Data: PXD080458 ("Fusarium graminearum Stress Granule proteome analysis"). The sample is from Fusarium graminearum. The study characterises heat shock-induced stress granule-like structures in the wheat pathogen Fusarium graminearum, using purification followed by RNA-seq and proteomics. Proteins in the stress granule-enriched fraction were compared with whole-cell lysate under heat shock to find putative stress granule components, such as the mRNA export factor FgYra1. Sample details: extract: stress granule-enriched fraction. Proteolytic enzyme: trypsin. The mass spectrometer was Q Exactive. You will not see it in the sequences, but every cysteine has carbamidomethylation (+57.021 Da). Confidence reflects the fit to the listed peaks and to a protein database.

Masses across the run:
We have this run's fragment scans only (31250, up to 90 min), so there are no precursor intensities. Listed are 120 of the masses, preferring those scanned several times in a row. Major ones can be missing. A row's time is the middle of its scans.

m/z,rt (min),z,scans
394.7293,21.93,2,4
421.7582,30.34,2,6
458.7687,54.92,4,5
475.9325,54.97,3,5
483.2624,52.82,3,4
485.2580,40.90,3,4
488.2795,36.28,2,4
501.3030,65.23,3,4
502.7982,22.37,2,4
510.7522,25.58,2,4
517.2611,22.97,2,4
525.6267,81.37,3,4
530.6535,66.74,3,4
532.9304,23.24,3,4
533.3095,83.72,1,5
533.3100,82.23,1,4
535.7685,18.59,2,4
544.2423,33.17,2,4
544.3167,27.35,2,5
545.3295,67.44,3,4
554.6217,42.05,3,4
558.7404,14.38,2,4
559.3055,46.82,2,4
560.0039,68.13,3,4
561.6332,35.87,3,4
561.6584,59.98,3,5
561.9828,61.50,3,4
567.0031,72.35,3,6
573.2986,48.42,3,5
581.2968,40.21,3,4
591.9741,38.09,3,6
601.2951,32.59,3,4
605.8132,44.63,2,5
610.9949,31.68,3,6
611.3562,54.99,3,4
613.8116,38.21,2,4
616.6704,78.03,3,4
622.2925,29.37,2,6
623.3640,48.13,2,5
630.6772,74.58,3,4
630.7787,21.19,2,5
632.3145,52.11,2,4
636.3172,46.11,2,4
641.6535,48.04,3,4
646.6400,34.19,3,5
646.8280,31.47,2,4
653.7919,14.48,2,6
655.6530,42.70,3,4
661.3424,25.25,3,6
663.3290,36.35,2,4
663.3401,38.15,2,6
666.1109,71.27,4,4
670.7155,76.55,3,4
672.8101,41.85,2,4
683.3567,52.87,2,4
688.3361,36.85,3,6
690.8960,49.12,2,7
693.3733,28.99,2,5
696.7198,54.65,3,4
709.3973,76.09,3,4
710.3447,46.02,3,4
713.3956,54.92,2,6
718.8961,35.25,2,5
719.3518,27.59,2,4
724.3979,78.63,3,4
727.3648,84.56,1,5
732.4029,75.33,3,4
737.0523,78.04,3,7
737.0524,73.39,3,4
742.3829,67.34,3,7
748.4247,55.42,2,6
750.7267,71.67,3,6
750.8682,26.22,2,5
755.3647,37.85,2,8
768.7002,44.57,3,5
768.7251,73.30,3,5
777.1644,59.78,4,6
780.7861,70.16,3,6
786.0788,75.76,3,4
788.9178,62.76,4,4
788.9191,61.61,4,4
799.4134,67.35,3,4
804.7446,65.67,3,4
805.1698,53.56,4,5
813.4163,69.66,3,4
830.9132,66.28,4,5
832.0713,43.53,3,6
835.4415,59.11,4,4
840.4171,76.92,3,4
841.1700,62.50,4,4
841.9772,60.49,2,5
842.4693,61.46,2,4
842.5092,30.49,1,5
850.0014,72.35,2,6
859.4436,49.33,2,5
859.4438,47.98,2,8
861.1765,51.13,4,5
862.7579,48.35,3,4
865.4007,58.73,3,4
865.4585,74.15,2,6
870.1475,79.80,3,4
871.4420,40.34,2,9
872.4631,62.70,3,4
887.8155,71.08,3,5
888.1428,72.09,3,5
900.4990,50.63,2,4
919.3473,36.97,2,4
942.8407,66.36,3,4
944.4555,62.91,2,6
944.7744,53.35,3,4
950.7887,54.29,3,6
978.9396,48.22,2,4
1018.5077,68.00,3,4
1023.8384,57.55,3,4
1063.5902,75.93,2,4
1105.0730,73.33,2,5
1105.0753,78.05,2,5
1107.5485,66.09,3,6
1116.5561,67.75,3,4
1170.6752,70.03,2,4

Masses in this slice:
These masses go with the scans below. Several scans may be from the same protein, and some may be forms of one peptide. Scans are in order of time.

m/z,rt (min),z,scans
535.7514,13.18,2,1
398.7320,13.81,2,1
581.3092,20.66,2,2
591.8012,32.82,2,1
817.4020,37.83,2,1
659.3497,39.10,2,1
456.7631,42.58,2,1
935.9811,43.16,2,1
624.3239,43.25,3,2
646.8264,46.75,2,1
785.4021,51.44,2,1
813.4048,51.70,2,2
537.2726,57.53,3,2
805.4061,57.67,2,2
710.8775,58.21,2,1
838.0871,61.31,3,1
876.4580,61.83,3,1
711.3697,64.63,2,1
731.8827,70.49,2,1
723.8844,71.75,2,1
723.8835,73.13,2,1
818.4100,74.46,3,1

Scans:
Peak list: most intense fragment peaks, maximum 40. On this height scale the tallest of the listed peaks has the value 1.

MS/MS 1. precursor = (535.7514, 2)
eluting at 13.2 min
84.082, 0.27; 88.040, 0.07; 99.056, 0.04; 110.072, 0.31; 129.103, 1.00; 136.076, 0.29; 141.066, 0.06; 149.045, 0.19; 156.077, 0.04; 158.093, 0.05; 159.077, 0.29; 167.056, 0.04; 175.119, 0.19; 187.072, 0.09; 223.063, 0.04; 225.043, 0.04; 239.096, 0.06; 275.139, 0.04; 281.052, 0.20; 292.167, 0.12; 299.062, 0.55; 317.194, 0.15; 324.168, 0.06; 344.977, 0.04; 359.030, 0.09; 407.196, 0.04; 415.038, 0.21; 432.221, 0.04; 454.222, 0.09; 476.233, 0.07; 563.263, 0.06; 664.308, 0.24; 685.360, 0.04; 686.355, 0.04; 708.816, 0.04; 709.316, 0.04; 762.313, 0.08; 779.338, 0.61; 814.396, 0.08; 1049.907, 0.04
Best candidate: no reliable match

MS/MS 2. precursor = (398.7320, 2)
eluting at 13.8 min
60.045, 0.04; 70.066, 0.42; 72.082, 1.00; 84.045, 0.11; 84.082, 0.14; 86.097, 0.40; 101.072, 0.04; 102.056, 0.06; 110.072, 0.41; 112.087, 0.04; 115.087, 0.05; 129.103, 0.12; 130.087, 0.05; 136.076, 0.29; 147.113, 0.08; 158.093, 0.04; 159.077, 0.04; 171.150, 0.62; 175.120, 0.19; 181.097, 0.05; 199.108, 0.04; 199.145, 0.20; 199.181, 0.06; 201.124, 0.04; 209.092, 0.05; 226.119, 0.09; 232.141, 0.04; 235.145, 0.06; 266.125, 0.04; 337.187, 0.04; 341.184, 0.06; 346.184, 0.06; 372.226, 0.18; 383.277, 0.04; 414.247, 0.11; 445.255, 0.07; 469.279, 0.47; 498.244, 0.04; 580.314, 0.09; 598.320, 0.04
Best candidate: VVEPPQK
Posterior probability: 95%
Other possibilities: none close
From: Fe2OG dioxygenase domain-containing protein (FUG_LOCUS122058, A0A4U9F6Z8, Gibberella zeae)
Fragment assignments:
60.045, 0.04 n/a; 70.066, 0.42 immonium P; 72.082, 1.00 immonium V; 84.045, 0.11 immonium E-H2O; 84.082, 0.14 immonium K-NH3; 86.097, 0.40 n/a; 101.072, 0.04 immonium Q; 102.056, 0.06 immonium E; 110.072, 0.41 n/a; 112.087, 0.04 n/a; 115.087, 0.05 n/a; 129.103, 0.12 y1-H2O; 130.087, 0.05 y1-NH3; 136.076, 0.29 n/a; 147.113, 0.08 y1; 158.093, 0.04 n/a; 159.077, 0.04 n/a; 171.150, 0.62 a2; 175.120, 0.19 n/a; 181.097, 0.05 n/a; 199.108, 0.04 n/a; 199.145, 0.20 b2; 199.181, 0.06 n/a; 201.124, 0.04 n/a; 209.092, 0.05 n/a; 226.119, 0.09 int(PQ); 232.141, 0.04 n/a; 235.145, 0.06 y4++; 266.125, 0.04 n/a; 337.187, 0.04 n/a; 341.184, 0.06 n/a; 346.184, 0.06 n/a; 372.226, 0.18 y3; 383.277, 0.04 n/a; 414.247, 0.11 n/a; 445.255, 0.07 n/a; 469.279, 0.47 y4; 498.244, 0.04 n/a; 580.314, 0.09 y5-H2O; 598.320, 0.04 y5

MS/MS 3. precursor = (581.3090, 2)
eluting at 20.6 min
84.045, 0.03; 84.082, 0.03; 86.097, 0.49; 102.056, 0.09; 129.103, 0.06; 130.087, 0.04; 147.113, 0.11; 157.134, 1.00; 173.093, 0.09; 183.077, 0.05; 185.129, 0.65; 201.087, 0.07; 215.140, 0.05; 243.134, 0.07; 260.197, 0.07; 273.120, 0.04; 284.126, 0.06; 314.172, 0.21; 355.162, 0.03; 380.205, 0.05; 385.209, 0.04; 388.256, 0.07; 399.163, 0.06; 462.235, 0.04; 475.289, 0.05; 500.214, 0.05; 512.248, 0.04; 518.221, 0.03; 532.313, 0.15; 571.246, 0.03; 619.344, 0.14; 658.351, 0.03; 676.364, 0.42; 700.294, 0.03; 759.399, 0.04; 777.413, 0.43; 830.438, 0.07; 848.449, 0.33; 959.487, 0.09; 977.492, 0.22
Best candidate: ALEATGSGSGAIK
Posterior probability: 99%
Other possibilities: none close
From: Peptidyl-prolyl cis-trans isomerase (FUG_LOCUS258139, A0A4V6J9D7, Gibberella zeae)
Fragment assignments:
84.045, 0.03 immonium E-H2O; 84.082, 0.03 immonium K-NH3; 86.097, 0.49 immonium L/I; 102.056, 0.09 immonium E; 129.103, 0.06 y1-H2O; 130.087, 0.04 y1-NH3; 147.113, 0.11 y1; 157.134, 1.00 a2; 173.093, 0.09 int(AT); 183.077, 0.05 int(EA-H2O); 185.129, 0.65 b2; 201.087, 0.07 int(EA); 215.140, 0.05 int(LE-CO); 243.134, 0.07 int(LE); 260.197, 0.07 y2; 273.120, 0.04 int(GSGA); 284.126, 0.06 n/a; 314.172, 0.21 b3; 355.162, 0.03 n/a; 380.205, 0.05 y9-H2O++; 385.209, 0.04 b4; 388.256, 0.07 y4; 399.163, 0.06 n/a; 462.235, 0.04 n/a; 475.289, 0.05 y5; 500.214, 0.05 n/a; 512.248, 0.04 n/a; 518.221, 0.03 n/a; 532.313, 0.15 y6; 571.246, 0.03 n/a; 619.344, 0.14 y7; 658.351, 0.03 y8-H2O; 676.364, 0.42 y8; 700.294, 0.03 n/a; 759.399, 0.04 y9-H2O; 777.413, 0.43 y9; 830.438, 0.07 y10-H2O; 848.449, 0.33 y10; 959.487, 0.09 y11-H2O; 977.492, 0.22 y11

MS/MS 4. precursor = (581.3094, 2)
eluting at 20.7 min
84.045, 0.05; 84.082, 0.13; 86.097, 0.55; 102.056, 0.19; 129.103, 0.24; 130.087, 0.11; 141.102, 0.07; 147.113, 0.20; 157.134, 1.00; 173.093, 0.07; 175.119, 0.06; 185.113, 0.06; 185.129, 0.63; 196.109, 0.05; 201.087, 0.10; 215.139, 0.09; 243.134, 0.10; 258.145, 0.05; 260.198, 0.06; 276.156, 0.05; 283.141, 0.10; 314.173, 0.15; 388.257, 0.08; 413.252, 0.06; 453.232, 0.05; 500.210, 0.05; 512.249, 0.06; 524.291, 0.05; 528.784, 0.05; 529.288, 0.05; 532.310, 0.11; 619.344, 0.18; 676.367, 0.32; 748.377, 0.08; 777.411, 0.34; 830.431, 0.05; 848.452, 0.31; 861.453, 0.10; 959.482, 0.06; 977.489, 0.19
Same precursor as scan 3 and at about the same time. Shared peaks include scan 3's y2, y4, y6, y7, y8, y9, y10 and y11.
Best candidate: ALEATGSGSGAIK
Posterior probability: 99%
Other possibilities: none close
From: Peptidyl-prolyl cis-trans isomerase (FUG_LOCUS258139, A0A4V6J9D7, Gibberella zeae)
Fragment assignments:
84.045, 0.05 immonium E-H2O; 84.082, 0.13 immonium K-NH3; 86.097, 0.55 immonium L/I; 102.056, 0.19 immonium E; 129.103, 0.24 y1-H2O; 130.087, 0.11 y1-NH3; 141.102, 0.07 n/a; 147.113, 0.20 y1; 157.134, 1.00 a2; 173.093, 0.07 int(AT); 175.119, 0.06 n/a; 185.113, 0.06 n/a; 185.129, 0.63 b2; 196.109, 0.05 n/a; 201.087, 0.10 int(EA); 215.139, 0.09 int(LE-CO); 243.134, 0.10 int(LE); 258.145, 0.05 y6-NH3++; 260.198, 0.06 y2; 276.156, 0.05 n/a; 283.141, 0.10 n/a; 314.173, 0.15 b3; 388.257, 0.08 y4; 413.252, 0.06 n/a; 453.232, 0.05 n/a; 500.210, 0.05 n/a; 512.249, 0.06 n/a; 524.291, 0.05 n/a; 528.784, 0.05 n/a; 529.288, 0.05 n/a; 532.310, 0.11 y6; 619.344, 0.18 y7; 676.367, 0.32 y8; 748.377, 0.08 n/a; 777.411, 0.34 y9; 830.431, 0.05 y10-H2O; 848.452, 0.31 y10; 861.453, 0.10 n/a; 959.482, 0.06 y11-H2O; 977.489, 0.19 y11

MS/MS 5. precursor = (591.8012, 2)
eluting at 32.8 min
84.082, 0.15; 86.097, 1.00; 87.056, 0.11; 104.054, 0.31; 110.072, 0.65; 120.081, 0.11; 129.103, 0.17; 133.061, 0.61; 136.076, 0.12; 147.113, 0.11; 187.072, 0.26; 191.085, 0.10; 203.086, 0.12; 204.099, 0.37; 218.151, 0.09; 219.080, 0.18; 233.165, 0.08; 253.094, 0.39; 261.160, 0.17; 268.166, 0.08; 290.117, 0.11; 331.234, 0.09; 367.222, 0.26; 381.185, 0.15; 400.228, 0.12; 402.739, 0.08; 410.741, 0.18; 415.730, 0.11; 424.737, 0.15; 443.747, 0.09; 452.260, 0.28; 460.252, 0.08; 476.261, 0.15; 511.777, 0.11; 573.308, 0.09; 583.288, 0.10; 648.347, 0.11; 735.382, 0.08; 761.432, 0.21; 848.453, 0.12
Best candidate: HDKPGLLSMAN
Posterior probability: 98%
Other possibilities: none close
From: Peptidyl-prolyl cis-trans isomerase (FUG_LOCUS258139, A0A4V6J9D7, Gibberella zeae)
Fragment assignments:
84.082, 0.15 immonium K-NH3; 86.097, 1.00 immonium L/I; 87.056, 0.11 immonium N; 104.054, 0.31 immonium M; 110.072, 0.65 immonium H; 120.081, 0.11 n/a; 129.103, 0.17 n/a; 133.061, 0.61 y1; 136.076, 0.12 n/a; 147.113, 0.11 n/a; 187.072, 0.26 y2-NH3; 191.085, 0.10 int(SM-CO); 203.086, 0.12 int(MA); 204.099, 0.37 y2; 218.151, 0.09 n/a; 219.080, 0.18 int(SM); 233.165, 0.08 n/a; 253.094, 0.39 b2; 261.160, 0.17 n/a; 268.166, 0.08 int(PGL); 290.117, 0.11 int(SMA); 331.234, 0.09 n/a; 367.222, 0.26 n/a; 381.185, 0.15 b3; 400.228, 0.12 n/a; 402.739, 0.08 n/a; 410.741, 0.18 n/a; 415.730, 0.11 b8-H2O++; 424.737, 0.15 b8++; 443.747, 0.09 n/a; 452.260, 0.28 n/a; 460.252, 0.08 n/a; 476.261, 0.15 n/a; 511.777, 0.11 n/a; 573.308, 0.09 n/a; 583.288, 0.10 precursor-NH3++; 648.347, 0.11 b6; 735.382, 0.08 n/a; 761.432, 0.21 b7; 848.453, 0.12 n/a

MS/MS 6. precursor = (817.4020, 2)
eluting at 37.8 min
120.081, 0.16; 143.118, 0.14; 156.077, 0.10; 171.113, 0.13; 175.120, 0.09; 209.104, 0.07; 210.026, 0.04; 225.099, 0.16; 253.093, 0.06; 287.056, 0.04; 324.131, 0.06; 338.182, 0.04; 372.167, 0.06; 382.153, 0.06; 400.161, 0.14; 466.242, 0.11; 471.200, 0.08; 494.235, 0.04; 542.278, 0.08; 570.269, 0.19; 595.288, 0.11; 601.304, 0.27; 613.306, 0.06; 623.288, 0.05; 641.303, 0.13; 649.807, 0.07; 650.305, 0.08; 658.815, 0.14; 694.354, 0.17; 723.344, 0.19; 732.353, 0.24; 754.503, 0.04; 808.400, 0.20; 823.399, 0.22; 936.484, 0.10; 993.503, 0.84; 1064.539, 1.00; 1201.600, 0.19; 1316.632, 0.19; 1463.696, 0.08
Best candidate: none found

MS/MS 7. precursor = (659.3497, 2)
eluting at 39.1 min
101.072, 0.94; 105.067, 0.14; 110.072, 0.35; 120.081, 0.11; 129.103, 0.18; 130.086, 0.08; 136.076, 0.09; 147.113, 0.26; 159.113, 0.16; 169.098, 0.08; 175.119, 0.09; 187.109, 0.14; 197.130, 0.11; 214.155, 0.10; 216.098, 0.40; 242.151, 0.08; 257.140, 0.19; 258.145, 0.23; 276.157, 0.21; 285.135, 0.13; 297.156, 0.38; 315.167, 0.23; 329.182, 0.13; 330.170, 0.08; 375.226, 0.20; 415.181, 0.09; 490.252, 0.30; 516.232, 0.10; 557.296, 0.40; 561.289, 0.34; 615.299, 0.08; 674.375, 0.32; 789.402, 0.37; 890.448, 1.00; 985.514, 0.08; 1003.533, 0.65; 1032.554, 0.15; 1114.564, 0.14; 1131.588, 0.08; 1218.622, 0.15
Best candidate: VSQLTDLADVEK
Posterior probability: 99%
Other possibilities: none close
From: Fe2OG dioxygenase domain-containing protein (FUG_LOCUS122058, A0A4U9F6Z8, Gibberella zeae)
Fragment assignments:
101.072, 0.94 immonium Q; 105.067, 0.14 n/a; 110.072, 0.35 n/a; 120.081, 0.11 n/a; 129.103, 0.18 y1-H2O; 130.086, 0.08 y1-NH3; 136.076, 0.09 n/a; 147.113, 0.26 y1; 159.113, 0.16 a2; 169.098, 0.08 b2-H2O; 175.119, 0.09 n/a; 187.109, 0.14 b2; 197.130, 0.11 n/a; 214.155, 0.10 int(QL-CO); 216.098, 0.40 int(SQ); 242.151, 0.08 int(QL); 257.140, 0.19 n/a; 258.145, 0.23 y2-H2O; 276.157, 0.21 y2; 285.135, 0.13 n/a; 297.156, 0.38 b3-H2O; 315.167, 0.23 b3; 329.182, 0.13 y6-NH3++; 330.170, 0.08 n/a; 375.226, 0.20 y3; 415.181, 0.09 int(DLAD); 490.252, 0.30 y4; 516.232, 0.10 n/a; 557.296, 0.40 y10-H2O++; 561.289, 0.34 y5; 615.299, 0.08 n/a; 674.375, 0.32 y6; 789.402, 0.37 y7; 890.448, 1.00 y8; 985.514, 0.08 y9-H2O; 1003.533, 0.65 y9; 1032.554, 0.15 n/a; 1114.564, 0.14 y10-NH3; 1131.588, 0.08 y10; 1218.622, 0.15 y11

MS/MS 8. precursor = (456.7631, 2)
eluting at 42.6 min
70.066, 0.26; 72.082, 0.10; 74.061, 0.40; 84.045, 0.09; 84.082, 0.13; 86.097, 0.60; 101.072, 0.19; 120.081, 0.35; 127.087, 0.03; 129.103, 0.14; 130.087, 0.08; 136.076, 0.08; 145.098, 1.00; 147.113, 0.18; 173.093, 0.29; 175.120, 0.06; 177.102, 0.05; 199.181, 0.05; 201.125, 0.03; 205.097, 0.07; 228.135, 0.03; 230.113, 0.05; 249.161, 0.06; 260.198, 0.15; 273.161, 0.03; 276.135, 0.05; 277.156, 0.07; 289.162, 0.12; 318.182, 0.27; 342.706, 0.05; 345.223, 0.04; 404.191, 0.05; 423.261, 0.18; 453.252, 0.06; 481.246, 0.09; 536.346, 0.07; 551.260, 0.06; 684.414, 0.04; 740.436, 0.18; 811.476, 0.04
Best candidate: TAGFIYLK
Posterior probability: 99%
Other possibilities: none close
From: Fe2OG dioxygenase domain-containing protein (FUG_LOCUS122058, A0A4U9F6Z8, Gibberella zeae)
Fragment assignments:
70.066, 0.26 n/a; 72.082, 0.10 n/a; 74.061, 0.40 a1; 84.045, 0.09 n/a; 84.082, 0.13 immonium K-NH3; 86.097, 0.60 immonium L/I; 101.072, 0.19 n/a; 120.081, 0.35 immonium F; 127.087, 0.03 n/a; 129.103, 0.14 y1-H2O; 130.087, 0.08 y1-NH3; 136.076, 0.08 immonium Y; 145.098, 1.00 a2; 147.113, 0.18 y1; 173.093, 0.29 b2; 175.120, 0.06 n/a; 177.102, 0.05 int(GF-CO); 199.181, 0.05 n/a; 201.125, 0.03 n/a; 205.097, 0.07 int(GF); 228.135, 0.03 n/a; 230.113, 0.05 b3; 249.161, 0.06 int(IY-CO); 260.198, 0.15 y2; 273.161, 0.03 n/a; 276.135, 0.05 int(AGF); 277.156, 0.07 int(IY); 289.162, 0.12 n/a; 318.182, 0.27 int(GFI); 342.706, 0.05 n/a; 345.223, 0.04 n/a; 404.191, 0.05 n/a; 423.261, 0.18 y3; 453.252, 0.06 n/a; 481.246, 0.09 int(GFIY); 536.346, 0.07 y4; 551.260, 0.06 n/a; 684.414, 0.04 n/a; 740.436, 0.18 y6; 811.476, 0.04 y7

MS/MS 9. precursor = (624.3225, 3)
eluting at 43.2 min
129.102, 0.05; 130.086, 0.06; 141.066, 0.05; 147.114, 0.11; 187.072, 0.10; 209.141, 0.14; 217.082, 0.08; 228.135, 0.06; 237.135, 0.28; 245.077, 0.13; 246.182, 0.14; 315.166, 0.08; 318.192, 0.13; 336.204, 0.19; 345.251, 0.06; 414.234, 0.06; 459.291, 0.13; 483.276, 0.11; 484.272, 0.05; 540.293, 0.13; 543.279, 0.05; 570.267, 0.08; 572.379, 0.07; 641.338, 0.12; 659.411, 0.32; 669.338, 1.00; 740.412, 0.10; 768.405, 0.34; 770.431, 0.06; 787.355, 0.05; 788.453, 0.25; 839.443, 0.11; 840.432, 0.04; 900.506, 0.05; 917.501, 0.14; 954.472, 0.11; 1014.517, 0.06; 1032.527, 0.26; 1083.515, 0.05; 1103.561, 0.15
Best candidate: HVVFGEVADEESLNVVK
Posterior probability: 99%
Other possibilities: none close
From: Peptidyl-prolyl cis-trans isomerase (FUG_LOCUS258139, A0A4V6J9D7, Gibberella zeae)
Fragment assignments:
129.102, 0.05 y1-H2O; 130.086, 0.06 y1-NH3; 141.066, 0.05 n/a; 147.114, 0.11 y1; 187.072, 0.10 int(GE); 209.141, 0.14 a2; 217.082, 0.08 int(ES); 228.135, 0.06 int(LN); 237.135, 0.28 b2; 245.077, 0.13 int(DE); 246.182, 0.14 y2; 315.166, 0.08 int(SLN); 318.192, 0.13 b3-H2O; 336.204, 0.19 b3; 345.251, 0.06 y3; 414.234, 0.06 int(SLNV); 459.291, 0.13 y4; 483.276, 0.11 b4; 484.272, 0.05 n/a; 540.293, 0.13 b5; 543.279, 0.05 y10-H2O++; 570.267, 0.08 n/a; 572.379, 0.07 y5; 641.338, 0.12 n/a; 659.411, 0.32 y6; 669.338, 1.00 b6; 740.412, 0.10 a7; 768.405, 0.34 b7; 770.431, 0.06 n/a; 787.355, 0.05 n/a; 788.453, 0.25 y7; 839.443, 0.11 b8; 840.432, 0.04 n/a; 900.506, 0.05 n/a; 917.501, 0.14 y8; 954.472, 0.11 b9; 1014.517, 0.06 y9-H2O; 1032.527, 0.26 y9; 1083.515, 0.05 b10; 1103.561, 0.15 y10

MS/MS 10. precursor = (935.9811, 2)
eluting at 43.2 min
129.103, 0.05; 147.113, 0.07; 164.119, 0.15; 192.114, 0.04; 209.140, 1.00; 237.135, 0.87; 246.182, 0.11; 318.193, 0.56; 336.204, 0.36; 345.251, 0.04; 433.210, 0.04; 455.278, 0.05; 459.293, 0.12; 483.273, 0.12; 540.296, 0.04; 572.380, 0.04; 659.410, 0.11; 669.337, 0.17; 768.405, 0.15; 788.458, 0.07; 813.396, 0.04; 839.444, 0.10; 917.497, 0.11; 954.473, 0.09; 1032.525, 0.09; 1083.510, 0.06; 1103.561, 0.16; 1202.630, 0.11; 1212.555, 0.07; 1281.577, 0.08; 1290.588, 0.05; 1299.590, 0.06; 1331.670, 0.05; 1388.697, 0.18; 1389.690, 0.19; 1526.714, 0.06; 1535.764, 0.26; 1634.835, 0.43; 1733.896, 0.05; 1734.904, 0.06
Same neutral mass as scan 9, at another charge and at about the same time. The peaks in common include scan 9's y3, y4, y5, y6, y7, y8, y9 and y10.
Best candidate: HVVFGEVADEESLNVVK
Posterior probability: 99%
Other possibilities: none close
From: Peptidyl-prolyl cis-trans isomerase (FUG_LOCUS258139, A0A4V6J9D7, Gibberella zeae)
Fragment assignments:
129.103, 0.05 y1-H2O; 147.113, 0.07 y1; 164.119, 0.15 n/a; 192.114, 0.04 n/a; 209.140, 1.00 a2; 237.135, 0.87 b2; 246.182, 0.11 y2; 318.193, 0.56 b3-H2O; 336.204, 0.36 b3; 345.251, 0.04 y3; 433.210, 0.04 int(VFGE); 455.278, 0.05 a4; 459.293, 0.12 y4; 483.273, 0.12 b4; 540.296, 0.04 b5; 572.380, 0.04 y5; 659.410, 0.11 y6; 669.337, 0.17 b6; 768.405, 0.15 b7; 788.458, 0.07 y7; 813.396, 0.04 b15++; 839.444, 0.10 b8; 917.497, 0.11 y8; 954.473, 0.09 b9; 1032.525, 0.09 y9; 1083.510, 0.06 b10; 1103.561, 0.16 y10; 1202.630, 0.11 y11; 1212.555, 0.07 b11; 1281.577, 0.08 b12-H2O; 1290.588, 0.05 n/a; 1299.590, 0.06 b12; 1331.670, 0.05 y12; 1388.697, 0.18 y13; 1389.690, 0.19 y13 isotope; 1526.714, 0.06 b14; 1535.764, 0.26 y14; 1634.835, 0.43 y15; 1733.896, 0.05 y16; 1734.904, 0.06 y16 isotope

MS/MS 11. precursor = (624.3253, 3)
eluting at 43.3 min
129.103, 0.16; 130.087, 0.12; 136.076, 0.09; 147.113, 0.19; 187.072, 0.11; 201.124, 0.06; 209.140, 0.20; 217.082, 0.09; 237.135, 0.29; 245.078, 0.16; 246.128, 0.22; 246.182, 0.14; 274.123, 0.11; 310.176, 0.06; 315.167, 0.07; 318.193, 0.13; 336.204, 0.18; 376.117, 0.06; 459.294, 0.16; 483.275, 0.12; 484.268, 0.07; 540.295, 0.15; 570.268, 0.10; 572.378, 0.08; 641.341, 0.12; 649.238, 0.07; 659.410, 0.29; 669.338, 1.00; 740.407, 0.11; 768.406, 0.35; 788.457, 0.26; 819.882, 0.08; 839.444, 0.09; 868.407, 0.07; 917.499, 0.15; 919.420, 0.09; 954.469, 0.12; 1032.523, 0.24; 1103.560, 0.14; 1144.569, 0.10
The same neutral mass as scan 10, at another charge and at about the same time. The peaks in common include scan 10's y2, y4, y5, y6, y7, y8, y9 and y10.
Best candidate: HVVFGEVADEESLNVVK
Posterior probability: 99%
Other possibilities: none close
From: Peptidyl-prolyl cis-trans isomerase (FUG_LOCUS258139, A0A4V6J9D7, Gibberella zeae)
Fragment assignments:
129.103, 0.16 y1-H2O; 130.087, 0.12 y1-NH3; 136.076, 0.09 n/a; 147.113, 0.19 y1; 187.072, 0.11 int(GE); 201.124, 0.06 int(SL); 209.140, 0.20 a2; 217.082, 0.09 int(ES); 237.135, 0.29 b2; 245.078, 0.16 int(DE); 246.128, 0.22 n/a; 246.182, 0.14 y2; 274.123, 0.11 n/a; 310.176, 0.06 n/a; 315.167, 0.07 int(SLN); 318.193, 0.13 b3-H2O; 336.204, 0.18 b3; 376.117, 0.06 n/a; 459.294, 0.16 y4; 483.275, 0.12 b4; 484.268, 0.07 n/a; 540.295, 0.15 b5; 570.268, 0.10 n/a; 572.378, 0.08 y5; 641.341, 0.12 a6; 649.238, 0.07 n/a; 659.410, 0.29 y6; 669.338, 1.00 b6; 740.407, 0.11 a7; 768.406, 0.35 b7; 788.457, 0.26 y7; 819.882, 0.08 n/a; 839.444, 0.09 b8; 868.407, 0.07 n/a; 917.499, 0.15 y8; 919.420, 0.09 n/a; 954.469, 0.12 b9; 1032.523, 0.24 y9; 1103.560, 0.14 y10; 1144.569, 0.10 n/a

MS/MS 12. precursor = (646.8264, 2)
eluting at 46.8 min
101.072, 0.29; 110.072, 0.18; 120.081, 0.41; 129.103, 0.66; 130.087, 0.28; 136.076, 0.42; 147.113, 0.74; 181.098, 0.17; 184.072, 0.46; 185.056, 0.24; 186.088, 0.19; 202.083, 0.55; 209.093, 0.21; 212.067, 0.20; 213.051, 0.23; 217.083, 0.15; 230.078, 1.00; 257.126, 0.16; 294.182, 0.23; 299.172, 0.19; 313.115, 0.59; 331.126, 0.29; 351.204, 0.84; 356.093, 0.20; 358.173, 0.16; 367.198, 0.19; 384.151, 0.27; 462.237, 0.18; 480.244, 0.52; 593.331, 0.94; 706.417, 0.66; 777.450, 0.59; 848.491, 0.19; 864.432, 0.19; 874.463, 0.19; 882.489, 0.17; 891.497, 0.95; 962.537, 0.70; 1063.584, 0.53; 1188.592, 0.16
Best candidate: NDTANAILEGFK
Posterior probability: 99%
Other possibilities: none close
From: Fe2OG dioxygenase domain-containing protein (FUG_LOCUS122058, A0A4U9F6Z8, Gibberella zeae)
Fragment assignments:
101.072, 0.29 n/a; 110.072, 0.18 n/a; 120.081, 0.41 immonium F; 129.103, 0.66 y1-H2O; 130.087, 0.28 y1-NH3; 136.076, 0.42 n/a; 147.113, 0.74 y1; 181.098, 0.17 n/a; 184.072, 0.46 n/a; 185.056, 0.24 n/a; 186.088, 0.19 int(AN); 202.083, 0.55 a2; 209.093, 0.21 n/a; 212.067, 0.20 b2-H2O; 213.051, 0.23 b2-NH3; 217.083, 0.15 int(DT); 230.078, 1.00 b2; 257.126, 0.16 int(ANA); 294.182, 0.23 y2; 299.172, 0.19 int(NAI); 313.115, 0.59 b3-H2O; 331.126, 0.29 b3; 351.204, 0.84 y3; 356.093, 0.20 n/a; 358.173, 0.16 int(TANA); 367.198, 0.19 n/a; 384.151, 0.27 b4-H2O; 462.237, 0.18 y4-H2O; 480.244, 0.52 y4; 593.331, 0.94 y5; 706.417, 0.66 y6; 777.450, 0.59 y7; 848.491, 0.19 n/a; 864.432, 0.19 n/a; 874.463, 0.19 y8-NH3; 882.489, 0.17 n/a; 891.497, 0.95 y8; 962.537, 0.70 y9; 1063.584, 0.53 y10; 1188.592, 0.16 n/a

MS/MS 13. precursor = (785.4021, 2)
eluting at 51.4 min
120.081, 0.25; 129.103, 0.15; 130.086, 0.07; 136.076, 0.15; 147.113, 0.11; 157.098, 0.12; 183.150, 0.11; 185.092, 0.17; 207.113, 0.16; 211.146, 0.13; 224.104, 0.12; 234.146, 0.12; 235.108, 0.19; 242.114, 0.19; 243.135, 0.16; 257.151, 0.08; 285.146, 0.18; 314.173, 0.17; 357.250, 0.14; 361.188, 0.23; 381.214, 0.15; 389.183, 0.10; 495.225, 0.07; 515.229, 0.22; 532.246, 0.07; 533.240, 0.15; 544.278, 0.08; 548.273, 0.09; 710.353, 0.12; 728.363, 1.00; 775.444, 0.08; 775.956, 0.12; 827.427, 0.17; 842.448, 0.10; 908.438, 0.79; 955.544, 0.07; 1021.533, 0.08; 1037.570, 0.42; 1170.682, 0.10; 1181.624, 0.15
Best candidate: SFIEAIPGTFETEK as its M+1 isotope
Posterior probability: 70%
Other possibilities: none close
From: Fe2OG dioxygenase domain-containing protein (FUG_LOCUS122058, A0A4U9F6Z8, Gibberella zeae), if the peptide is right
Fragment assignments:
120.081, 0.25 immonium F; 129.103, 0.15 y1-H2O; 130.086, 0.07 y1-NH3; 136.076, 0.15 n/a; 147.113, 0.11 y1; 157.098, 0.12 n/a; 183.150, 0.11 n/a; 185.092, 0.17 n/a; 207.113, 0.16 a2; 211.146, 0.13 n/a; 224.104, 0.12 n/a; 234.146, 0.12 n/a; 235.108, 0.19 b2; 242.114, 0.19 n/a; 243.135, 0.16 n/a; 257.151, 0.08 n/a; 285.146, 0.18 n/a; 314.173, 0.17 int(IEA); 357.250, 0.14 n/a; 361.188, 0.23 n/a; 381.214, 0.15 n/a; 389.183, 0.10 n/a; 495.225, 0.07 n/a; 515.229, 0.22 n/a; 532.246, 0.07 int(PGTFE); 533.240, 0.15 n/a; 544.278, 0.08 n/a; 548.273, 0.09 b5; 710.353, 0.12 n/a; 728.363, 1.00 n/a; 775.444, 0.08 n/a; 775.956, 0.12 n/a; 827.427, 0.17 n/a; 842.448, 0.10 n/a; 908.438, 0.79 y8; 955.544, 0.07 n/a; 1021.533, 0.08 n/a; 1037.570, 0.42 n/a; 1170.682, 0.10 n/a; 1181.624, 0.15 n/a

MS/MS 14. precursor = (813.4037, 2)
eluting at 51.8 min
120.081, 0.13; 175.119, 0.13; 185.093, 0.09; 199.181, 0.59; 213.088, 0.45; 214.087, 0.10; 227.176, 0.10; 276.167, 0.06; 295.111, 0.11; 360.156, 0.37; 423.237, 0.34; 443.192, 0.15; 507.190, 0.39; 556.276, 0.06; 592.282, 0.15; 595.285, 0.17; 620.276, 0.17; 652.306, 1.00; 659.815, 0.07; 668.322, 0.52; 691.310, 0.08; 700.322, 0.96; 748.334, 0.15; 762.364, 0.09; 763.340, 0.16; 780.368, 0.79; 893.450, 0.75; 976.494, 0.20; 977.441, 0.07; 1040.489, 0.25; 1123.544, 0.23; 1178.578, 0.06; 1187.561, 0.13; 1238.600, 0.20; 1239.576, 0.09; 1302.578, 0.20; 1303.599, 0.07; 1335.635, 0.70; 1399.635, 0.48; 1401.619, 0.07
Best candidate: IIPDFM(+15.99)LQGGDFTR
Posterior probability: 99%
Other possibilities: none close
From: Peptidyl-prolyl cis-trans isomerase (FUG_LOCUS258139, A0A4V6J9D7, Gibberella zeae)
Fragment assignments:
120.081, 0.13 immonium F; 175.119, 0.13 y1; 185.093, 0.09 int(PD-CO); 199.181, 0.59 a2; 213.088, 0.45 int(PD); 214.087, 0.10 n/a; 227.176, 0.10 b2; 276.167, 0.06 y2; 295.111, 0.11 int(FM(+15.99)); 360.156, 0.37 int(PDF); 423.237, 0.34 y3; 443.192, 0.15 n/a; 507.190, 0.39 int(PDFM(+15.99)); 556.276, 0.06 n/a; 592.282, 0.15 n/a; 595.285, 0.17 y5; 620.276, 0.17 int(PDFM(+15.99)L); 652.306, 1.00 y6; 659.815, 0.07 n/a; 668.322, 0.52 y12-CH4SO++; 691.310, 0.08 y12-H2O++; 700.322, 0.96 y12++; 748.334, 0.15 int(PDFM(+15.99)LQ); 762.364, 0.09 n/a; 763.340, 0.16 y7-NH3; 780.368, 0.79 y7; 893.450, 0.75 y8; 976.494, 0.20 n/a; 977.441, 0.07 n/a; 1040.489, 0.25 y9; 1123.544, 0.23 n/a; 1178.578, 0.06 n/a; 1187.561, 0.13 y10; 1238.600, 0.20 n/a; 1239.576, 0.09 n/a; 1302.578, 0.20 y11; 1303.599, 0.07 n/a; 1335.635, 0.70 y12-CH4SO; 1399.635, 0.48 y12; 1401.619, 0.07 n/a

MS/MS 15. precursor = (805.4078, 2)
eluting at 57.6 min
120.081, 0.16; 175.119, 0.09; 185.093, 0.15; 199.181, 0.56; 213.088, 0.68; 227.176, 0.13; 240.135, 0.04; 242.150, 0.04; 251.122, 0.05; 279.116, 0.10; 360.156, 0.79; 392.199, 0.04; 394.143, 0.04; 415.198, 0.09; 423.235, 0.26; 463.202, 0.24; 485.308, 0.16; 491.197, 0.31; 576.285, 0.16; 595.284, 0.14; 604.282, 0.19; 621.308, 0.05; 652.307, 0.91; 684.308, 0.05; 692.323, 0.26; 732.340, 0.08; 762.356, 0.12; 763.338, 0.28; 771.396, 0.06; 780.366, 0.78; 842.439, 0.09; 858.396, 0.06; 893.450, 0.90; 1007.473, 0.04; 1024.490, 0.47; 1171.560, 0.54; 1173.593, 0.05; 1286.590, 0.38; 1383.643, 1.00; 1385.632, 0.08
Compared with scan 14, the neutral mass is about 15.99 Da lighter. The peaks in common include scan 14's b2, y1, y3, y5, y6, y7 and y8. Shifted by that mass, divided by the ion's charge: scan 14's y9 to 1024.490, y10 to 1171.560, y11 to 1286.590, y12 to 1383.643, y12++ to 692.323.
Best candidate: IIPDFMLQGGDFTR
Posterior probability: 99%
Other possibilities: none close
From: Peptidyl-prolyl cis-trans isomerase (FUG_LOCUS258139, A0A4V6J9D7, Gibberella zeae)
Fragment assignments:
120.081, 0.16 immonium F; 175.119, 0.09 y1; 185.093, 0.15 int(PD-CO); 199.181, 0.56 a2; 213.088, 0.68 int(PD); 227.176, 0.13 b2; 240.135, 0.04 n/a; 242.150, 0.04 int(LQ); 251.122, 0.05 int(FM-CO); 279.116, 0.10 int(FM); 360.156, 0.79 int(PDF); 392.199, 0.04 int(FML); 394.143, 0.04 int(DFM); 415.198, 0.09 n/a; 423.235, 0.26 y3; 463.202, 0.24 n/a; 485.308, 0.16 n/a; 491.197, 0.31 int(PDFM); 576.285, 0.16 n/a; 595.284, 0.14 y5; 604.282, 0.19 int(PDFML); 621.308, 0.05 n/a; 652.307, 0.91 y6; 684.308, 0.05 n/a; 692.323, 0.26 y12++; 732.340, 0.08 int(PDFMLQ); 762.356, 0.12 y7-H2O; 763.338, 0.28 y7-NH3; 771.396, 0.06 n/a; 780.366, 0.78 y7; 842.439, 0.09 n/a; 858.396, 0.06 n/a; 893.450, 0.90 y8; 1007.473, 0.04 y9-NH3; 1024.490, 0.47 y9; 1171.560, 0.54 y10; 1173.593, 0.05 n/a; 1286.590, 0.38 y11; 1383.643, 1.00 y12; 1385.632, 0.08 n/a

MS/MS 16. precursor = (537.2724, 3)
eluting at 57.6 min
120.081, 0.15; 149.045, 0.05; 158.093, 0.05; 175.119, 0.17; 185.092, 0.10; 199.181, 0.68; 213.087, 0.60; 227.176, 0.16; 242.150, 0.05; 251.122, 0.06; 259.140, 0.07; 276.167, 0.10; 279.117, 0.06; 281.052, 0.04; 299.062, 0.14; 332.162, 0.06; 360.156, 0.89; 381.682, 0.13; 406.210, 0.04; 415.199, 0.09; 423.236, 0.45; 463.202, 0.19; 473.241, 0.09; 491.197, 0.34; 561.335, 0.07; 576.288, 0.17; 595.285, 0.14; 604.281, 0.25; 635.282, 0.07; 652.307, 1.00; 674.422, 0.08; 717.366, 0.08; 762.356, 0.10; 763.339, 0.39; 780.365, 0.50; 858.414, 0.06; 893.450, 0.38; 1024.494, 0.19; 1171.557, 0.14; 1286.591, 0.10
Same neutral mass as scan 15, at another charge and at about the same time. Recurring here: that scan's y3, y5, y6, y7, y8, y9, y10 and y11.
Best candidate: IIPDFMLQGGDFTR
Posterior probability: 99%
Other possibilities: none close
From: Peptidyl-prolyl cis-trans isomerase (FUG_LOCUS258139, A0A4V6J9D7, Gibberella zeae)
Fragment assignments:
120.081, 0.15 immonium F; 149.045, 0.05 n/a; 158.093, 0.05 y1-NH3; 175.119, 0.17 y1; 185.092, 0.10 int(PD-CO); 199.181, 0.68 a2; 213.087, 0.60 int(PD); 227.176, 0.16 b2; 242.150, 0.05 int(LQ); 251.122, 0.06 int(FM-CO); 259.140, 0.07 y2-NH3; 276.167, 0.10 y2; 279.117, 0.06 int(FM); 281.052, 0.04 n/a; 299.062, 0.14 n/a; 332.162, 0.06 n/a; 360.156, 0.89 int(PDF); 381.682, 0.13 y7-H2O++; 406.210, 0.04 y3-NH3; 415.199, 0.09 n/a; 423.236, 0.45 y3; 463.202, 0.19 n/a; 473.241, 0.09 int(IPDF); 491.197, 0.34 int(PDFM); 561.335, 0.07 n/a; 576.288, 0.17 n/a; 595.285, 0.14 y5; 604.281, 0.25 int(PDFML); 635.282, 0.07 y6-NH3; 652.307, 1.00 y6; 674.422, 0.08 n/a; 717.366, 0.08 b6; 762.356, 0.10 y7-H2O; 763.339, 0.39 y7-NH3; 780.365, 0.50 y7; 858.414, 0.06 n/a; 893.450, 0.38 y8; 1024.494, 0.19 y9; 1171.557, 0.14 y10; 1286.591, 0.10 y11

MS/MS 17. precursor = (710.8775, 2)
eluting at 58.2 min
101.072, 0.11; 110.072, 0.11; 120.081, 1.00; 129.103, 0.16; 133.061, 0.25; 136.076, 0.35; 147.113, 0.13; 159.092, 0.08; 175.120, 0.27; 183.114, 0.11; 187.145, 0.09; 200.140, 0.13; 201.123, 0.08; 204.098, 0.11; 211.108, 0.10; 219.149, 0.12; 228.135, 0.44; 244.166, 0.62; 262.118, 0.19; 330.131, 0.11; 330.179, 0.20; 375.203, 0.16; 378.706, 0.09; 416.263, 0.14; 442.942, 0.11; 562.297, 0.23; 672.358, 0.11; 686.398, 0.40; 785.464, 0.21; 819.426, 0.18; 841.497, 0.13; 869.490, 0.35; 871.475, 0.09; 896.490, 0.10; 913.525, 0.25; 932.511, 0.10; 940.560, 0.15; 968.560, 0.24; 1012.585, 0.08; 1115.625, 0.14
Best candidate: INFNLFDDVVPK
Posterior probability: 99%
Other possibilities: none close
From: Peptidyl-prolyl cis-trans isomerase (FUG_LOCUS258139, A0A4V6J9D7, Gibberella zeae)
Fragment assignments:
101.072, 0.11 n/a; 110.072, 0.11 n/a; 120.081, 1.00 immonium F; 129.103, 0.16 y1-H2O; 133.061, 0.25 n/a; 136.076, 0.35 n/a; 147.113, 0.13 y1; 159.092, 0.08 n/a; 175.120, 0.27 n/a; 183.114, 0.11 n/a; 187.145, 0.09 n/a; 200.140, 0.13 a2; 201.123, 0.08 n/a; 204.098, 0.11 n/a; 211.108, 0.10 b2-NH3; 219.149, 0.12 n/a; 228.135, 0.44 b2; 244.166, 0.62 y2; 262.118, 0.19 n/a; 330.131, 0.11 int(DDV); 330.179, 0.20 n/a; 375.203, 0.16 b3; 378.706, 0.09 n/a; 416.263, 0.14 n/a; 442.942, 0.11 n/a; 562.297, 0.23 n/a; 672.358, 0.11 y6; 686.398, 0.40 n/a; 785.464, 0.21 n/a; 819.426, 0.18 y7; 841.497, 0.13 n/a; 869.490, 0.35 n/a; 871.475, 0.09 n/a; 896.490, 0.10 n/a; 913.525, 0.25 n/a; 932.511, 0.10 y8; 940.560, 0.15 n/a; 968.560, 0.24 n/a; 1012.585, 0.08 n/a; 1115.625, 0.14 n/a

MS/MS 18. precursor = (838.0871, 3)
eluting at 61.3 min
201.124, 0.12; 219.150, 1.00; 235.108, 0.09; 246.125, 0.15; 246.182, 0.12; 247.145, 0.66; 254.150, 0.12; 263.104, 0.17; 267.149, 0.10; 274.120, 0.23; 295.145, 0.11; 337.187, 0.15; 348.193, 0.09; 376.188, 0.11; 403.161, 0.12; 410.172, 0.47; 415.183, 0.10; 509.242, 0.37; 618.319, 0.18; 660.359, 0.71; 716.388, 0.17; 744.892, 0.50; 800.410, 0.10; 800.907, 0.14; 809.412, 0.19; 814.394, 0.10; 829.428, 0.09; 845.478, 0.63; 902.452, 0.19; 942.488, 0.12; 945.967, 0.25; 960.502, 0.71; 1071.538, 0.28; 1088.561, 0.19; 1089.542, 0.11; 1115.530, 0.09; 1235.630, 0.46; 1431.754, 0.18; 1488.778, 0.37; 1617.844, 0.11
Best candidate: VFFDISWEGPVFQN(+0.98)GKPTSEVK
Posterior probability: 99%
Other possibilities: none close
From: Peptidyl-prolyl cis-trans isomerase (FUG_LOCUS258139, A0A4V6J9D7, Gibberella zeae)
Fragment assignments:
201.124, 0.12 int(IS); 219.150, 1.00 a2; 235.108, 0.09 int(FD-CO); 246.125, 0.15 int(SW-CO); 246.182, 0.12 y2; 247.145, 0.66 b2; 254.150, 0.12 int(GPV); 263.104, 0.17 int(FD); 267.149, 0.10 int(FF-CO); 274.120, 0.23 int(SW); 295.145, 0.11 int(FF); 337.187, 0.15 n/a; 348.193, 0.09 n/a; 376.188, 0.11 int(FDI); 403.161, 0.12 int(SWE); 410.172, 0.47 int(FFD); 415.183, 0.10 int(PTSE); 509.242, 0.37 b4; 618.319, 0.18 y11++; 660.359, 0.71 y6; 716.388, 0.17 n/a; 744.892, 0.50 y14++; 800.410, 0.10 y15-H2O++; 800.907, 0.14 y15-NH3++; 809.412, 0.19 y15++; 814.394, 0.10 n/a; 829.428, 0.09 n/a; 845.478, 0.63 y8; 902.452, 0.19 y16++; 942.488, 0.12 y9-H2O; 945.967, 0.25 y17++; 960.502, 0.71 y9; 1071.538, 0.28 y10-NH3; 1088.561, 0.19 y10; 1089.542, 0.11 n/a; 1115.530, 0.09 n/a; 1235.630, 0.46 y11; 1431.754, 0.18 y13; 1488.778, 0.37 y14; 1617.844, 0.11 n/a

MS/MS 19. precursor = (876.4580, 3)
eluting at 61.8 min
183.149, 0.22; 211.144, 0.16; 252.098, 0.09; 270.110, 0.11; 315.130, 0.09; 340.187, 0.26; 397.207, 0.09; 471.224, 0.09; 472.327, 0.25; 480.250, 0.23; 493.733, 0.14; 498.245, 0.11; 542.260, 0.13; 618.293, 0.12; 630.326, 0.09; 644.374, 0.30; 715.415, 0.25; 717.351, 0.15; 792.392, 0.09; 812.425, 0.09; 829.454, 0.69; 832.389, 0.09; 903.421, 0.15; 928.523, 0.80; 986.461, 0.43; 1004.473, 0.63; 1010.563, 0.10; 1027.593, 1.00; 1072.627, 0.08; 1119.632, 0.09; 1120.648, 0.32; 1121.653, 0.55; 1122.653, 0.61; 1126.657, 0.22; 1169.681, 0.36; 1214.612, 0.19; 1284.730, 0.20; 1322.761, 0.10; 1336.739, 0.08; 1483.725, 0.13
Best candidate: SPTGQFVDATPIEGTVVVNAGDLLAR
Posterior probability: 98%
Other possibilities: none close
From: Fe2OG dioxygenase domain-containing protein (FUG_LOCUS122058, A0A4U9F6Z8, Gibberella zeae)
Fragment assignments:
183.149, 0.22 int(PI-CO); 211.144, 0.16 int(PI); 252.098, 0.09 n/a; 270.110, 0.11 n/a; 315.130, 0.09 n/a; 340.187, 0.26 int(PIE); 397.207, 0.09 int(PIEG); 471.224, 0.09 b5; 472.327, 0.25 y4; 480.250, 0.23 n/a; 493.733, 0.14 n/a; 498.245, 0.11 n/a; 542.260, 0.13 n/a; 618.293, 0.12 b6; 630.326, 0.09 int(PTGQFV); 644.374, 0.30 y6; 715.415, 0.25 y7; 717.351, 0.15 b7; 792.392, 0.09 n/a; 812.425, 0.09 y8-NH3; 829.454, 0.69 y8; 832.389, 0.09 b8; 903.421, 0.15 b9; 928.523, 0.80 y9; 986.461, 0.43 b10-H2O; 1004.473, 0.63 b10; 1010.563, 0.10 y10-NH3; 1027.593, 1.00 y10; 1072.627, 0.08 n/a; 1119.632, 0.09 n/a; 1120.648, 0.32 n/a; 1121.653, 0.55 n/a; 1122.653, 0.61 n/a; 1126.657, 0.22 y11; 1169.681, 0.36 n/a; 1214.612, 0.19 b12; 1284.730, 0.20 y13; 1322.761, 0.10 n/a; 1336.739, 0.08 n/a; 1483.725, 0.13 b15-H2O

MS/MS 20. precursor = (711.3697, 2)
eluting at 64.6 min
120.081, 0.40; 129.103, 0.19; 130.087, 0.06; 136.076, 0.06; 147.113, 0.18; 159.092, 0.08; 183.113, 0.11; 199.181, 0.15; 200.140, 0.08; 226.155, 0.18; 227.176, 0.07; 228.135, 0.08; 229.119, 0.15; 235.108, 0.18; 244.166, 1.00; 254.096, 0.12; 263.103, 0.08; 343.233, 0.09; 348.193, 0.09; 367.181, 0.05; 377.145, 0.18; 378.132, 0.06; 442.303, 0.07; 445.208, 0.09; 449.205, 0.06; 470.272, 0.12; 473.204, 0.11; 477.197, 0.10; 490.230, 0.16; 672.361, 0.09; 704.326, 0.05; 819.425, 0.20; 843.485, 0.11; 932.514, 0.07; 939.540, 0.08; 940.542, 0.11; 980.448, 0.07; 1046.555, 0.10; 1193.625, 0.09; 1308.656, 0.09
Compared with scan 17, the neutral mass is about 0.98 Da heavier. The peaks in common include scan 17's y1, y2, y6, y7 and y8. Shifted by that mass: that scan's b2 to 229.119.
Best candidate: IN(+0.98)FNLFDDVVPK
Posterior probability: 99%
Other possibilities: none close
From: Peptidyl-prolyl cis-trans isomerase (FUG_LOCUS258139, A0A4V6J9D7, Gibberella zeae)
Fragment assignments:
120.081, 0.40 immonium F; 129.103, 0.19 y1-H2O; 130.087, 0.06 y1-NH3; 136.076, 0.06 n/a; 147.113, 0.18 y1; 159.092, 0.08 n/a; 183.113, 0.11 n/a; 199.181, 0.15 n/a; 200.140, 0.08 int(NL-CO); 226.155, 0.18 y2-H2O; 227.176, 0.07 n/a; 228.135, 0.08 int(NL); 229.119, 0.15 b2; 235.108, 0.18 int(N(+0.98)F-CO); 244.166, 1.00 y2; 254.096, 0.12 n/a; 263.103, 0.08 int(N(+0.98)F); 343.233, 0.09 y3; 348.193, 0.09 a3; 367.181, 0.05 n/a; 377.145, 0.18 int(N(+0.98)FN); 378.132, 0.06 int(FDD); 442.303, 0.07 y4; 445.208, 0.09 n/a; 449.205, 0.06 n/a; 470.272, 0.12 n/a; 473.204, 0.11 b4-NH3; 477.197, 0.10 int(FDDV); 490.230, 0.16 b4; 672.361, 0.09 y6; 704.326, 0.05 n/a; 819.425, 0.20 y7; 843.485, 0.11 n/a; 932.514, 0.07 y8; 939.540, 0.08 n/a; 940.542, 0.11 n/a; 980.448, 0.07 b8; 1046.555, 0.10 y9; 1193.625, 0.09 y10; 1308.656, 0.09 y11

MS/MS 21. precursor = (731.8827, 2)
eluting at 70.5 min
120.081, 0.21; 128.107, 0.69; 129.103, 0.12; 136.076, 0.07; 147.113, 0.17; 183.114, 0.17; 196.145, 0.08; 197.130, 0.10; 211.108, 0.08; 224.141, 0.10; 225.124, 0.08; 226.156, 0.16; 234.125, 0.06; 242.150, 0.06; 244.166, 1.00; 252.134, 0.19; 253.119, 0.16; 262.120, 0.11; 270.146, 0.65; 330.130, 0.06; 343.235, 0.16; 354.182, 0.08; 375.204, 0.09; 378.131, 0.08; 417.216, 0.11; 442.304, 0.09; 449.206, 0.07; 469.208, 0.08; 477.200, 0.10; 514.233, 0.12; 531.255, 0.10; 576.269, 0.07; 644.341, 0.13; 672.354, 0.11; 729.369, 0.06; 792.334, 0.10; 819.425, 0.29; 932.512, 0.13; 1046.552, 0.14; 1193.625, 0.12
Compared with scan 17, the neutral mass is about 42.01 Da heavier. Shared peaks include scan 17's y1, y2, y6, y7 and y8. Shifted by that mass: that scan's b2 to 270.146, b3 to 417.216.
Best candidate: (+42.01)-INFNLFDDVVPK
Posterior probability: 60%
Other possibilities: none close
From: Peptidyl-prolyl cis-trans isomerase (FUG_LOCUS258139, A0A4V6J9D7, Gibberella zeae), if the peptide is right
Fragment assignments:
120.081, 0.21 immonium F; 128.107, 0.69 a1; 129.103, 0.12 y1-H2O; 136.076, 0.07 n/a; 147.113, 0.17 y1; 183.114, 0.17 n/a; 196.145, 0.08 n/a; 197.130, 0.10 int(VP); 211.108, 0.08 n/a; 224.141, 0.10 n/a; 225.124, 0.08 n/a; 226.156, 0.16 y2-H2O; 234.125, 0.06 int(NF-CO); 242.150, 0.06 a2; 244.166, 1.00 y2; 252.134, 0.19 b2-H2O; 253.119, 0.16 b2-NH3; 262.120, 0.11 int(NF); 270.146, 0.65 b2; 330.130, 0.06 int(DDV); 343.235, 0.16 y3; 354.182, 0.08 n/a; 375.204, 0.09 int(FNL); 378.131, 0.08 int(FDD); 417.216, 0.11 b3; 442.304, 0.09 y4; 449.206, 0.07 n/a; 469.208, 0.08 n/a; 477.200, 0.10 int(FDDV); 514.233, 0.12 b4-NH3; 531.255, 0.10 b4; 576.269, 0.07 n/a; 644.341, 0.13 b5; 672.354, 0.11 y6; 729.369, 0.06 n/a; 792.334, 0.10 n/a; 819.425, 0.29 y7; 932.512, 0.13 y8; 1046.552, 0.14 y9; 1193.625, 0.12 y10

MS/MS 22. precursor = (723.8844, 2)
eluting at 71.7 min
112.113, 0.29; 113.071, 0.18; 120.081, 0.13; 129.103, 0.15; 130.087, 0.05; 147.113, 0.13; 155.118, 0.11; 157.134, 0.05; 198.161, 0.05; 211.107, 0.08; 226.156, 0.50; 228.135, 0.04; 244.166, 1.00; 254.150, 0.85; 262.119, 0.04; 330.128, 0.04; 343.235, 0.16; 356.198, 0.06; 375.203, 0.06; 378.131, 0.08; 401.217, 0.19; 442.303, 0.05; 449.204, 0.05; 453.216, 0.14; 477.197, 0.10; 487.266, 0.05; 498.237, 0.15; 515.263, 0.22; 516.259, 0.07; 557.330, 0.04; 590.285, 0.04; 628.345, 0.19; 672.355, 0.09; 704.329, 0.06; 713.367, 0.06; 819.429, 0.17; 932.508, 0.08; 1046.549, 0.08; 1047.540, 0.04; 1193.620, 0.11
Against scan 17, the neutral mass is about 26.01 Da heavier. The peaks in common include that scan's y1, y2, y6, y7 and y8. Shifted by that mass: scan 17's b2 to 254.150, b3 to 401.217.
Best candidate: (+26.02)-INFNLFDDVVPK
Posterior probability: 90%
Other possibilities: none close
From: Peptidyl-prolyl cis-trans isomerase (FUG_LOCUS258139, A0A4V6J9D7, Gibberella zeae)
Fragment assignments:
112.113, 0.29 a1; 113.071, 0.18 n/a; 120.081, 0.13 immonium F; 129.103, 0.15 y1-H2O; 130.087, 0.05 y1-NH3; 147.113, 0.13 y1; 155.118, 0.11 n/a; 157.134, 0.05 n/a; 198.161, 0.05 n/a; 211.107, 0.08 n/a; 226.156, 0.50 a2; 228.135, 0.04 int(NL); 244.166, 1.00 y2; 254.150, 0.85 b2; 262.119, 0.04 int(NF); 330.128, 0.04 int(DDV); 343.235, 0.16 y3; 356.198, 0.06 n/a; 375.203, 0.06 int(FNL); 378.131, 0.08 int(FDD); 401.217, 0.19 b3; 442.303, 0.05 y4; 449.204, 0.05 n/a; 453.216, 0.14 n/a; 477.197, 0.10 int(FDDV); 487.266, 0.05 a4; 498.237, 0.15 b4-NH3; 515.263, 0.22 b4; 516.259, 0.07 n/a; 557.330, 0.04 y5; 590.285, 0.04 n/a; 628.345, 0.19 b5; 672.355, 0.09 y6; 704.329, 0.06 n/a; 713.367, 0.06 n/a; 819.429, 0.17 y7; 932.508, 0.08 y8; 1046.549, 0.08 y9; 1047.540, 0.04 n/a; 1193.620, 0.11 y10

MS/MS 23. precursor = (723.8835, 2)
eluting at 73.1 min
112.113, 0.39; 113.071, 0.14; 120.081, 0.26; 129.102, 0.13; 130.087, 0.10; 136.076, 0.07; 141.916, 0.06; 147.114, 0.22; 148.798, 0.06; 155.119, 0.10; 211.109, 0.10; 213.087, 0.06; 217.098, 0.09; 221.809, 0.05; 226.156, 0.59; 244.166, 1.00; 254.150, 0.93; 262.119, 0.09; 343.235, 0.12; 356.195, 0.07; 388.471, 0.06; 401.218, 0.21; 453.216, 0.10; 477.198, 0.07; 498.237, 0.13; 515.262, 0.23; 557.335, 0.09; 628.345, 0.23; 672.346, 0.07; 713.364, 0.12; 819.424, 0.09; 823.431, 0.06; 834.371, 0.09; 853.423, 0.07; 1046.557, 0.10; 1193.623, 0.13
Same precursor as scan 22. The peaks in common include that scan's b5, y1, y2, y3, y5, y7, y9 and y10.
Best candidate: (+26.02)-INFNLFDDVVPK
Posterior probability: 90%
Other possibilities: none close
From: Peptidyl-prolyl cis-trans isomerase (FUG_LOCUS258139, A0A4V6J9D7, Gibberella zeae)
Fragment assignments:
112.113, 0.39 a1; 113.071, 0.14 n/a; 120.081, 0.26 immonium F; 129.102, 0.13 y1-H2O; 130.087, 0.10 y1-NH3; 136.076, 0.07 n/a; 141.916, 0.06 n/a; 147.114, 0.22 y1; 148.798, 0.06 n/a; 155.119, 0.10 n/a; 211.109, 0.10 n/a; 213.087, 0.06 n/a; 217.098, 0.09 n/a; 221.809, 0.05 n/a; 226.156, 0.59 a2; 244.166, 1.00 y2; 254.150, 0.93 b2; 262.119, 0.09 int(NF); 343.235, 0.12 y3; 356.195, 0.07 n/a; 388.471, 0.06 n/a; 401.218, 0.21 b3; 453.216, 0.10 n/a; 477.198, 0.07 int(FDDV); 498.237, 0.13 b4-NH3; 515.262, 0.23 b4; 557.335, 0.09 y5; 628.345, 0.23 b5; 672.346, 0.07 n/a; 713.364, 0.12 n/a; 819.424, 0.09 y7; 823.431, 0.06 n/a; 834.371, 0.09 n/a; 853.423, 0.07 n/a; 1046.557, 0.10 y9; 1193.623, 0.13 y10

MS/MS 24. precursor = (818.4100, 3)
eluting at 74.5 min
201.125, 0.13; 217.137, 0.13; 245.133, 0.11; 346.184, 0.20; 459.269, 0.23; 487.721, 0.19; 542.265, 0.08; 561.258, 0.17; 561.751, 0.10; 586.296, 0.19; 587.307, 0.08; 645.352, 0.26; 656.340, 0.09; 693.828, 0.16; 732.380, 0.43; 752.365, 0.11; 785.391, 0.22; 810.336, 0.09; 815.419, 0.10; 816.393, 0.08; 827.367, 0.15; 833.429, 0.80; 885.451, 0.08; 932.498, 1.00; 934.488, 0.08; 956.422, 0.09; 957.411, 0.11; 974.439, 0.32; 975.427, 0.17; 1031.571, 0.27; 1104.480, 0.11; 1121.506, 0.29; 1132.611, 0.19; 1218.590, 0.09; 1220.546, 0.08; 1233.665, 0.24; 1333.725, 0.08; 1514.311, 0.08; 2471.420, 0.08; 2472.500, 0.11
Best candidate: AGPNTNGSQFFVTTVVTSWLNGR
Posterior probability: 99%
Other possibilities: none close
From: Peptidyl-prolyl cis-trans isomerase (FUG_LOCUS258139, A0A4V6J9D7, Gibberella zeae)
Fragment assignments:
201.125, 0.13 int(VT); 217.137, 0.13 n/a; 245.133, 0.11 n/a; 346.184, 0.20 y3; 459.269, 0.23 y4; 487.721, 0.19 n/a; 542.265, 0.08 n/a; 561.258, 0.17 n/a; 561.751, 0.10 n/a; 586.296, 0.19 n/a; 587.307, 0.08 n/a; 645.352, 0.26 y5; 656.340, 0.09 n/a; 693.828, 0.16 n/a; 732.380, 0.43 y6; 752.365, 0.11 n/a; 785.391, 0.22 n/a; 810.336, 0.09 b9-NH3; 815.419, 0.10 y7-H2O; 816.393, 0.08 n/a; 827.367, 0.15 b9; 833.429, 0.80 y7; 885.451, 0.08 n/a; 932.498, 1.00 y8; 934.488, 0.08 n/a; 956.422, 0.09 b10-H2O; 957.411, 0.11 b10-NH3; 974.439, 0.32 b10; 975.427, 0.17 n/a; 1031.571, 0.27 y9; 1104.480, 0.11 b11-NH3; 1121.506, 0.29 b11; 1132.611, 0.19 y10; 1218.590, 0.09 n/a; 1220.546, 0.08 n/a; 1233.665, 0.24 y11; 1333.725, 0.08 n/a; 1514.311, 0.08 n/a; 2471.420, 0.08 n/a; 2472.500, 0.11 n/a

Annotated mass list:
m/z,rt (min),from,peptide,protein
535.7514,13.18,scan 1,unknown,-
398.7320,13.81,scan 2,VVEPPQK,Fe2OG dioxygenase domain-containing protein (A0A4U9F6Z8)
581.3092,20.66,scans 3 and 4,ALEATGSGSGAIK,Peptidyl-prolyl cis-trans isomerase (A0A4V6J9D7)
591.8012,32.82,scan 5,HDKPGLLSMAN,Peptidyl-prolyl cis-trans isomerase (A0A4V6J9D7)
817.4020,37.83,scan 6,unknown,-
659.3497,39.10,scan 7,VSQLTDLADVEK,Fe2OG dioxygenase domain-containing protein (A0A4U9F6Z8)
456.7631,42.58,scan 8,TAGFIYLK,Fe2OG dioxygenase domain-containing protein (A0A4U9F6Z8)
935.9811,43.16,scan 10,HVVFGEVADEESLNVVK,Peptidyl-prolyl cis-trans isomerase (A0A4V6J9D7)
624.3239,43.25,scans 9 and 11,HVVFGEVADEESLNVVK,Peptidyl-prolyl cis-trans isomerase (A0A4V6J9D7)
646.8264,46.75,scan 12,NDTANAILEGFK,Fe2OG dioxygenase domain-containing protein (A0A4U9F6Z8)
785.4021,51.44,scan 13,SFIEAIPGTFETEK as its M+1 isotope (uncertain),"Fe2OG dioxygenase domain-containing protein (A0A4U9F6Z8), if the peptide is right"
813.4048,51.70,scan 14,IIPDFM(+15.99)LQGGDFTR,Peptidyl-prolyl cis-trans isomerase (A0A4V6J9D7)
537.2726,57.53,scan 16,IIPDFMLQGGDFTR,Peptidyl-prolyl cis-trans isomerase (A0A4V6J9D7)
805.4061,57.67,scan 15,IIPDFMLQGGDFTR,Peptidyl-prolyl cis-trans isomerase (A0A4V6J9D7)
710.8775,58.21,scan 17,INFNLFDDVVPK,Peptidyl-prolyl cis-trans isomerase (A0A4V6J9D7)
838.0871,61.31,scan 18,VFFDISWEGPVFQN(+0.98)GKPTSEVK,Peptidyl-prolyl cis-trans isomerase (A0A4V6J9D7)
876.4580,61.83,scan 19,SPTGQFVDATPIEGTVVVNAGDLLAR,Fe2OG dioxygenase domain-containing protein (A0A4U9F6Z8)
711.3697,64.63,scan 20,IN(+0.98)FNLFDDVVPK,Peptidyl-prolyl cis-trans isomerase (A0A4V6J9D7)
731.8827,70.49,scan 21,(+42.01)-INFNLFDDVVPK (uncertain),"Peptidyl-prolyl cis-trans isomerase (A0A4V6J9D7), if the peptide is right"
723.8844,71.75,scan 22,(+26.02)-INFNLFDDVVPK,Peptidyl-prolyl cis-trans isomerase (A0A4V6J9D7)
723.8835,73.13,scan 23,(+26.02)-INFNLFDDVVPK,Peptidyl-prolyl cis-trans isomerase (A0A4V6J9D7)
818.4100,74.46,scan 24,AGPNTNGSQFFVTTVVTSWLNGR,Peptidyl-prolyl cis-trans isomerase (A0A4V6J9D7)

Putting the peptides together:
- Scans 2, 7, 8, 12 and 19: 5 peptides of Fe2OG dioxygenase domain-containing protein (FUG_LOCUS122058, A0A4U9F6Z8, Gibberella zeae). These scans cover residues 36-55, 104-115, 241-266 and 279-285 of its 340 residues. Scan 13 may belong here too.
- Scans 3, 4, 5, 9, 10, 11, 14, 15, 16, 17, 18, 20, 22, 23 and 24: 7 peptides of Peptidyl-prolyl cis-trans isomerase (FUG_LOCUS258139, A0A4V6J9D7, Gibberella zeae). These scans cover residues 49-70, 80-91, 116-129 and 152-215 of its 228 residues. Scan 21 may belong here too.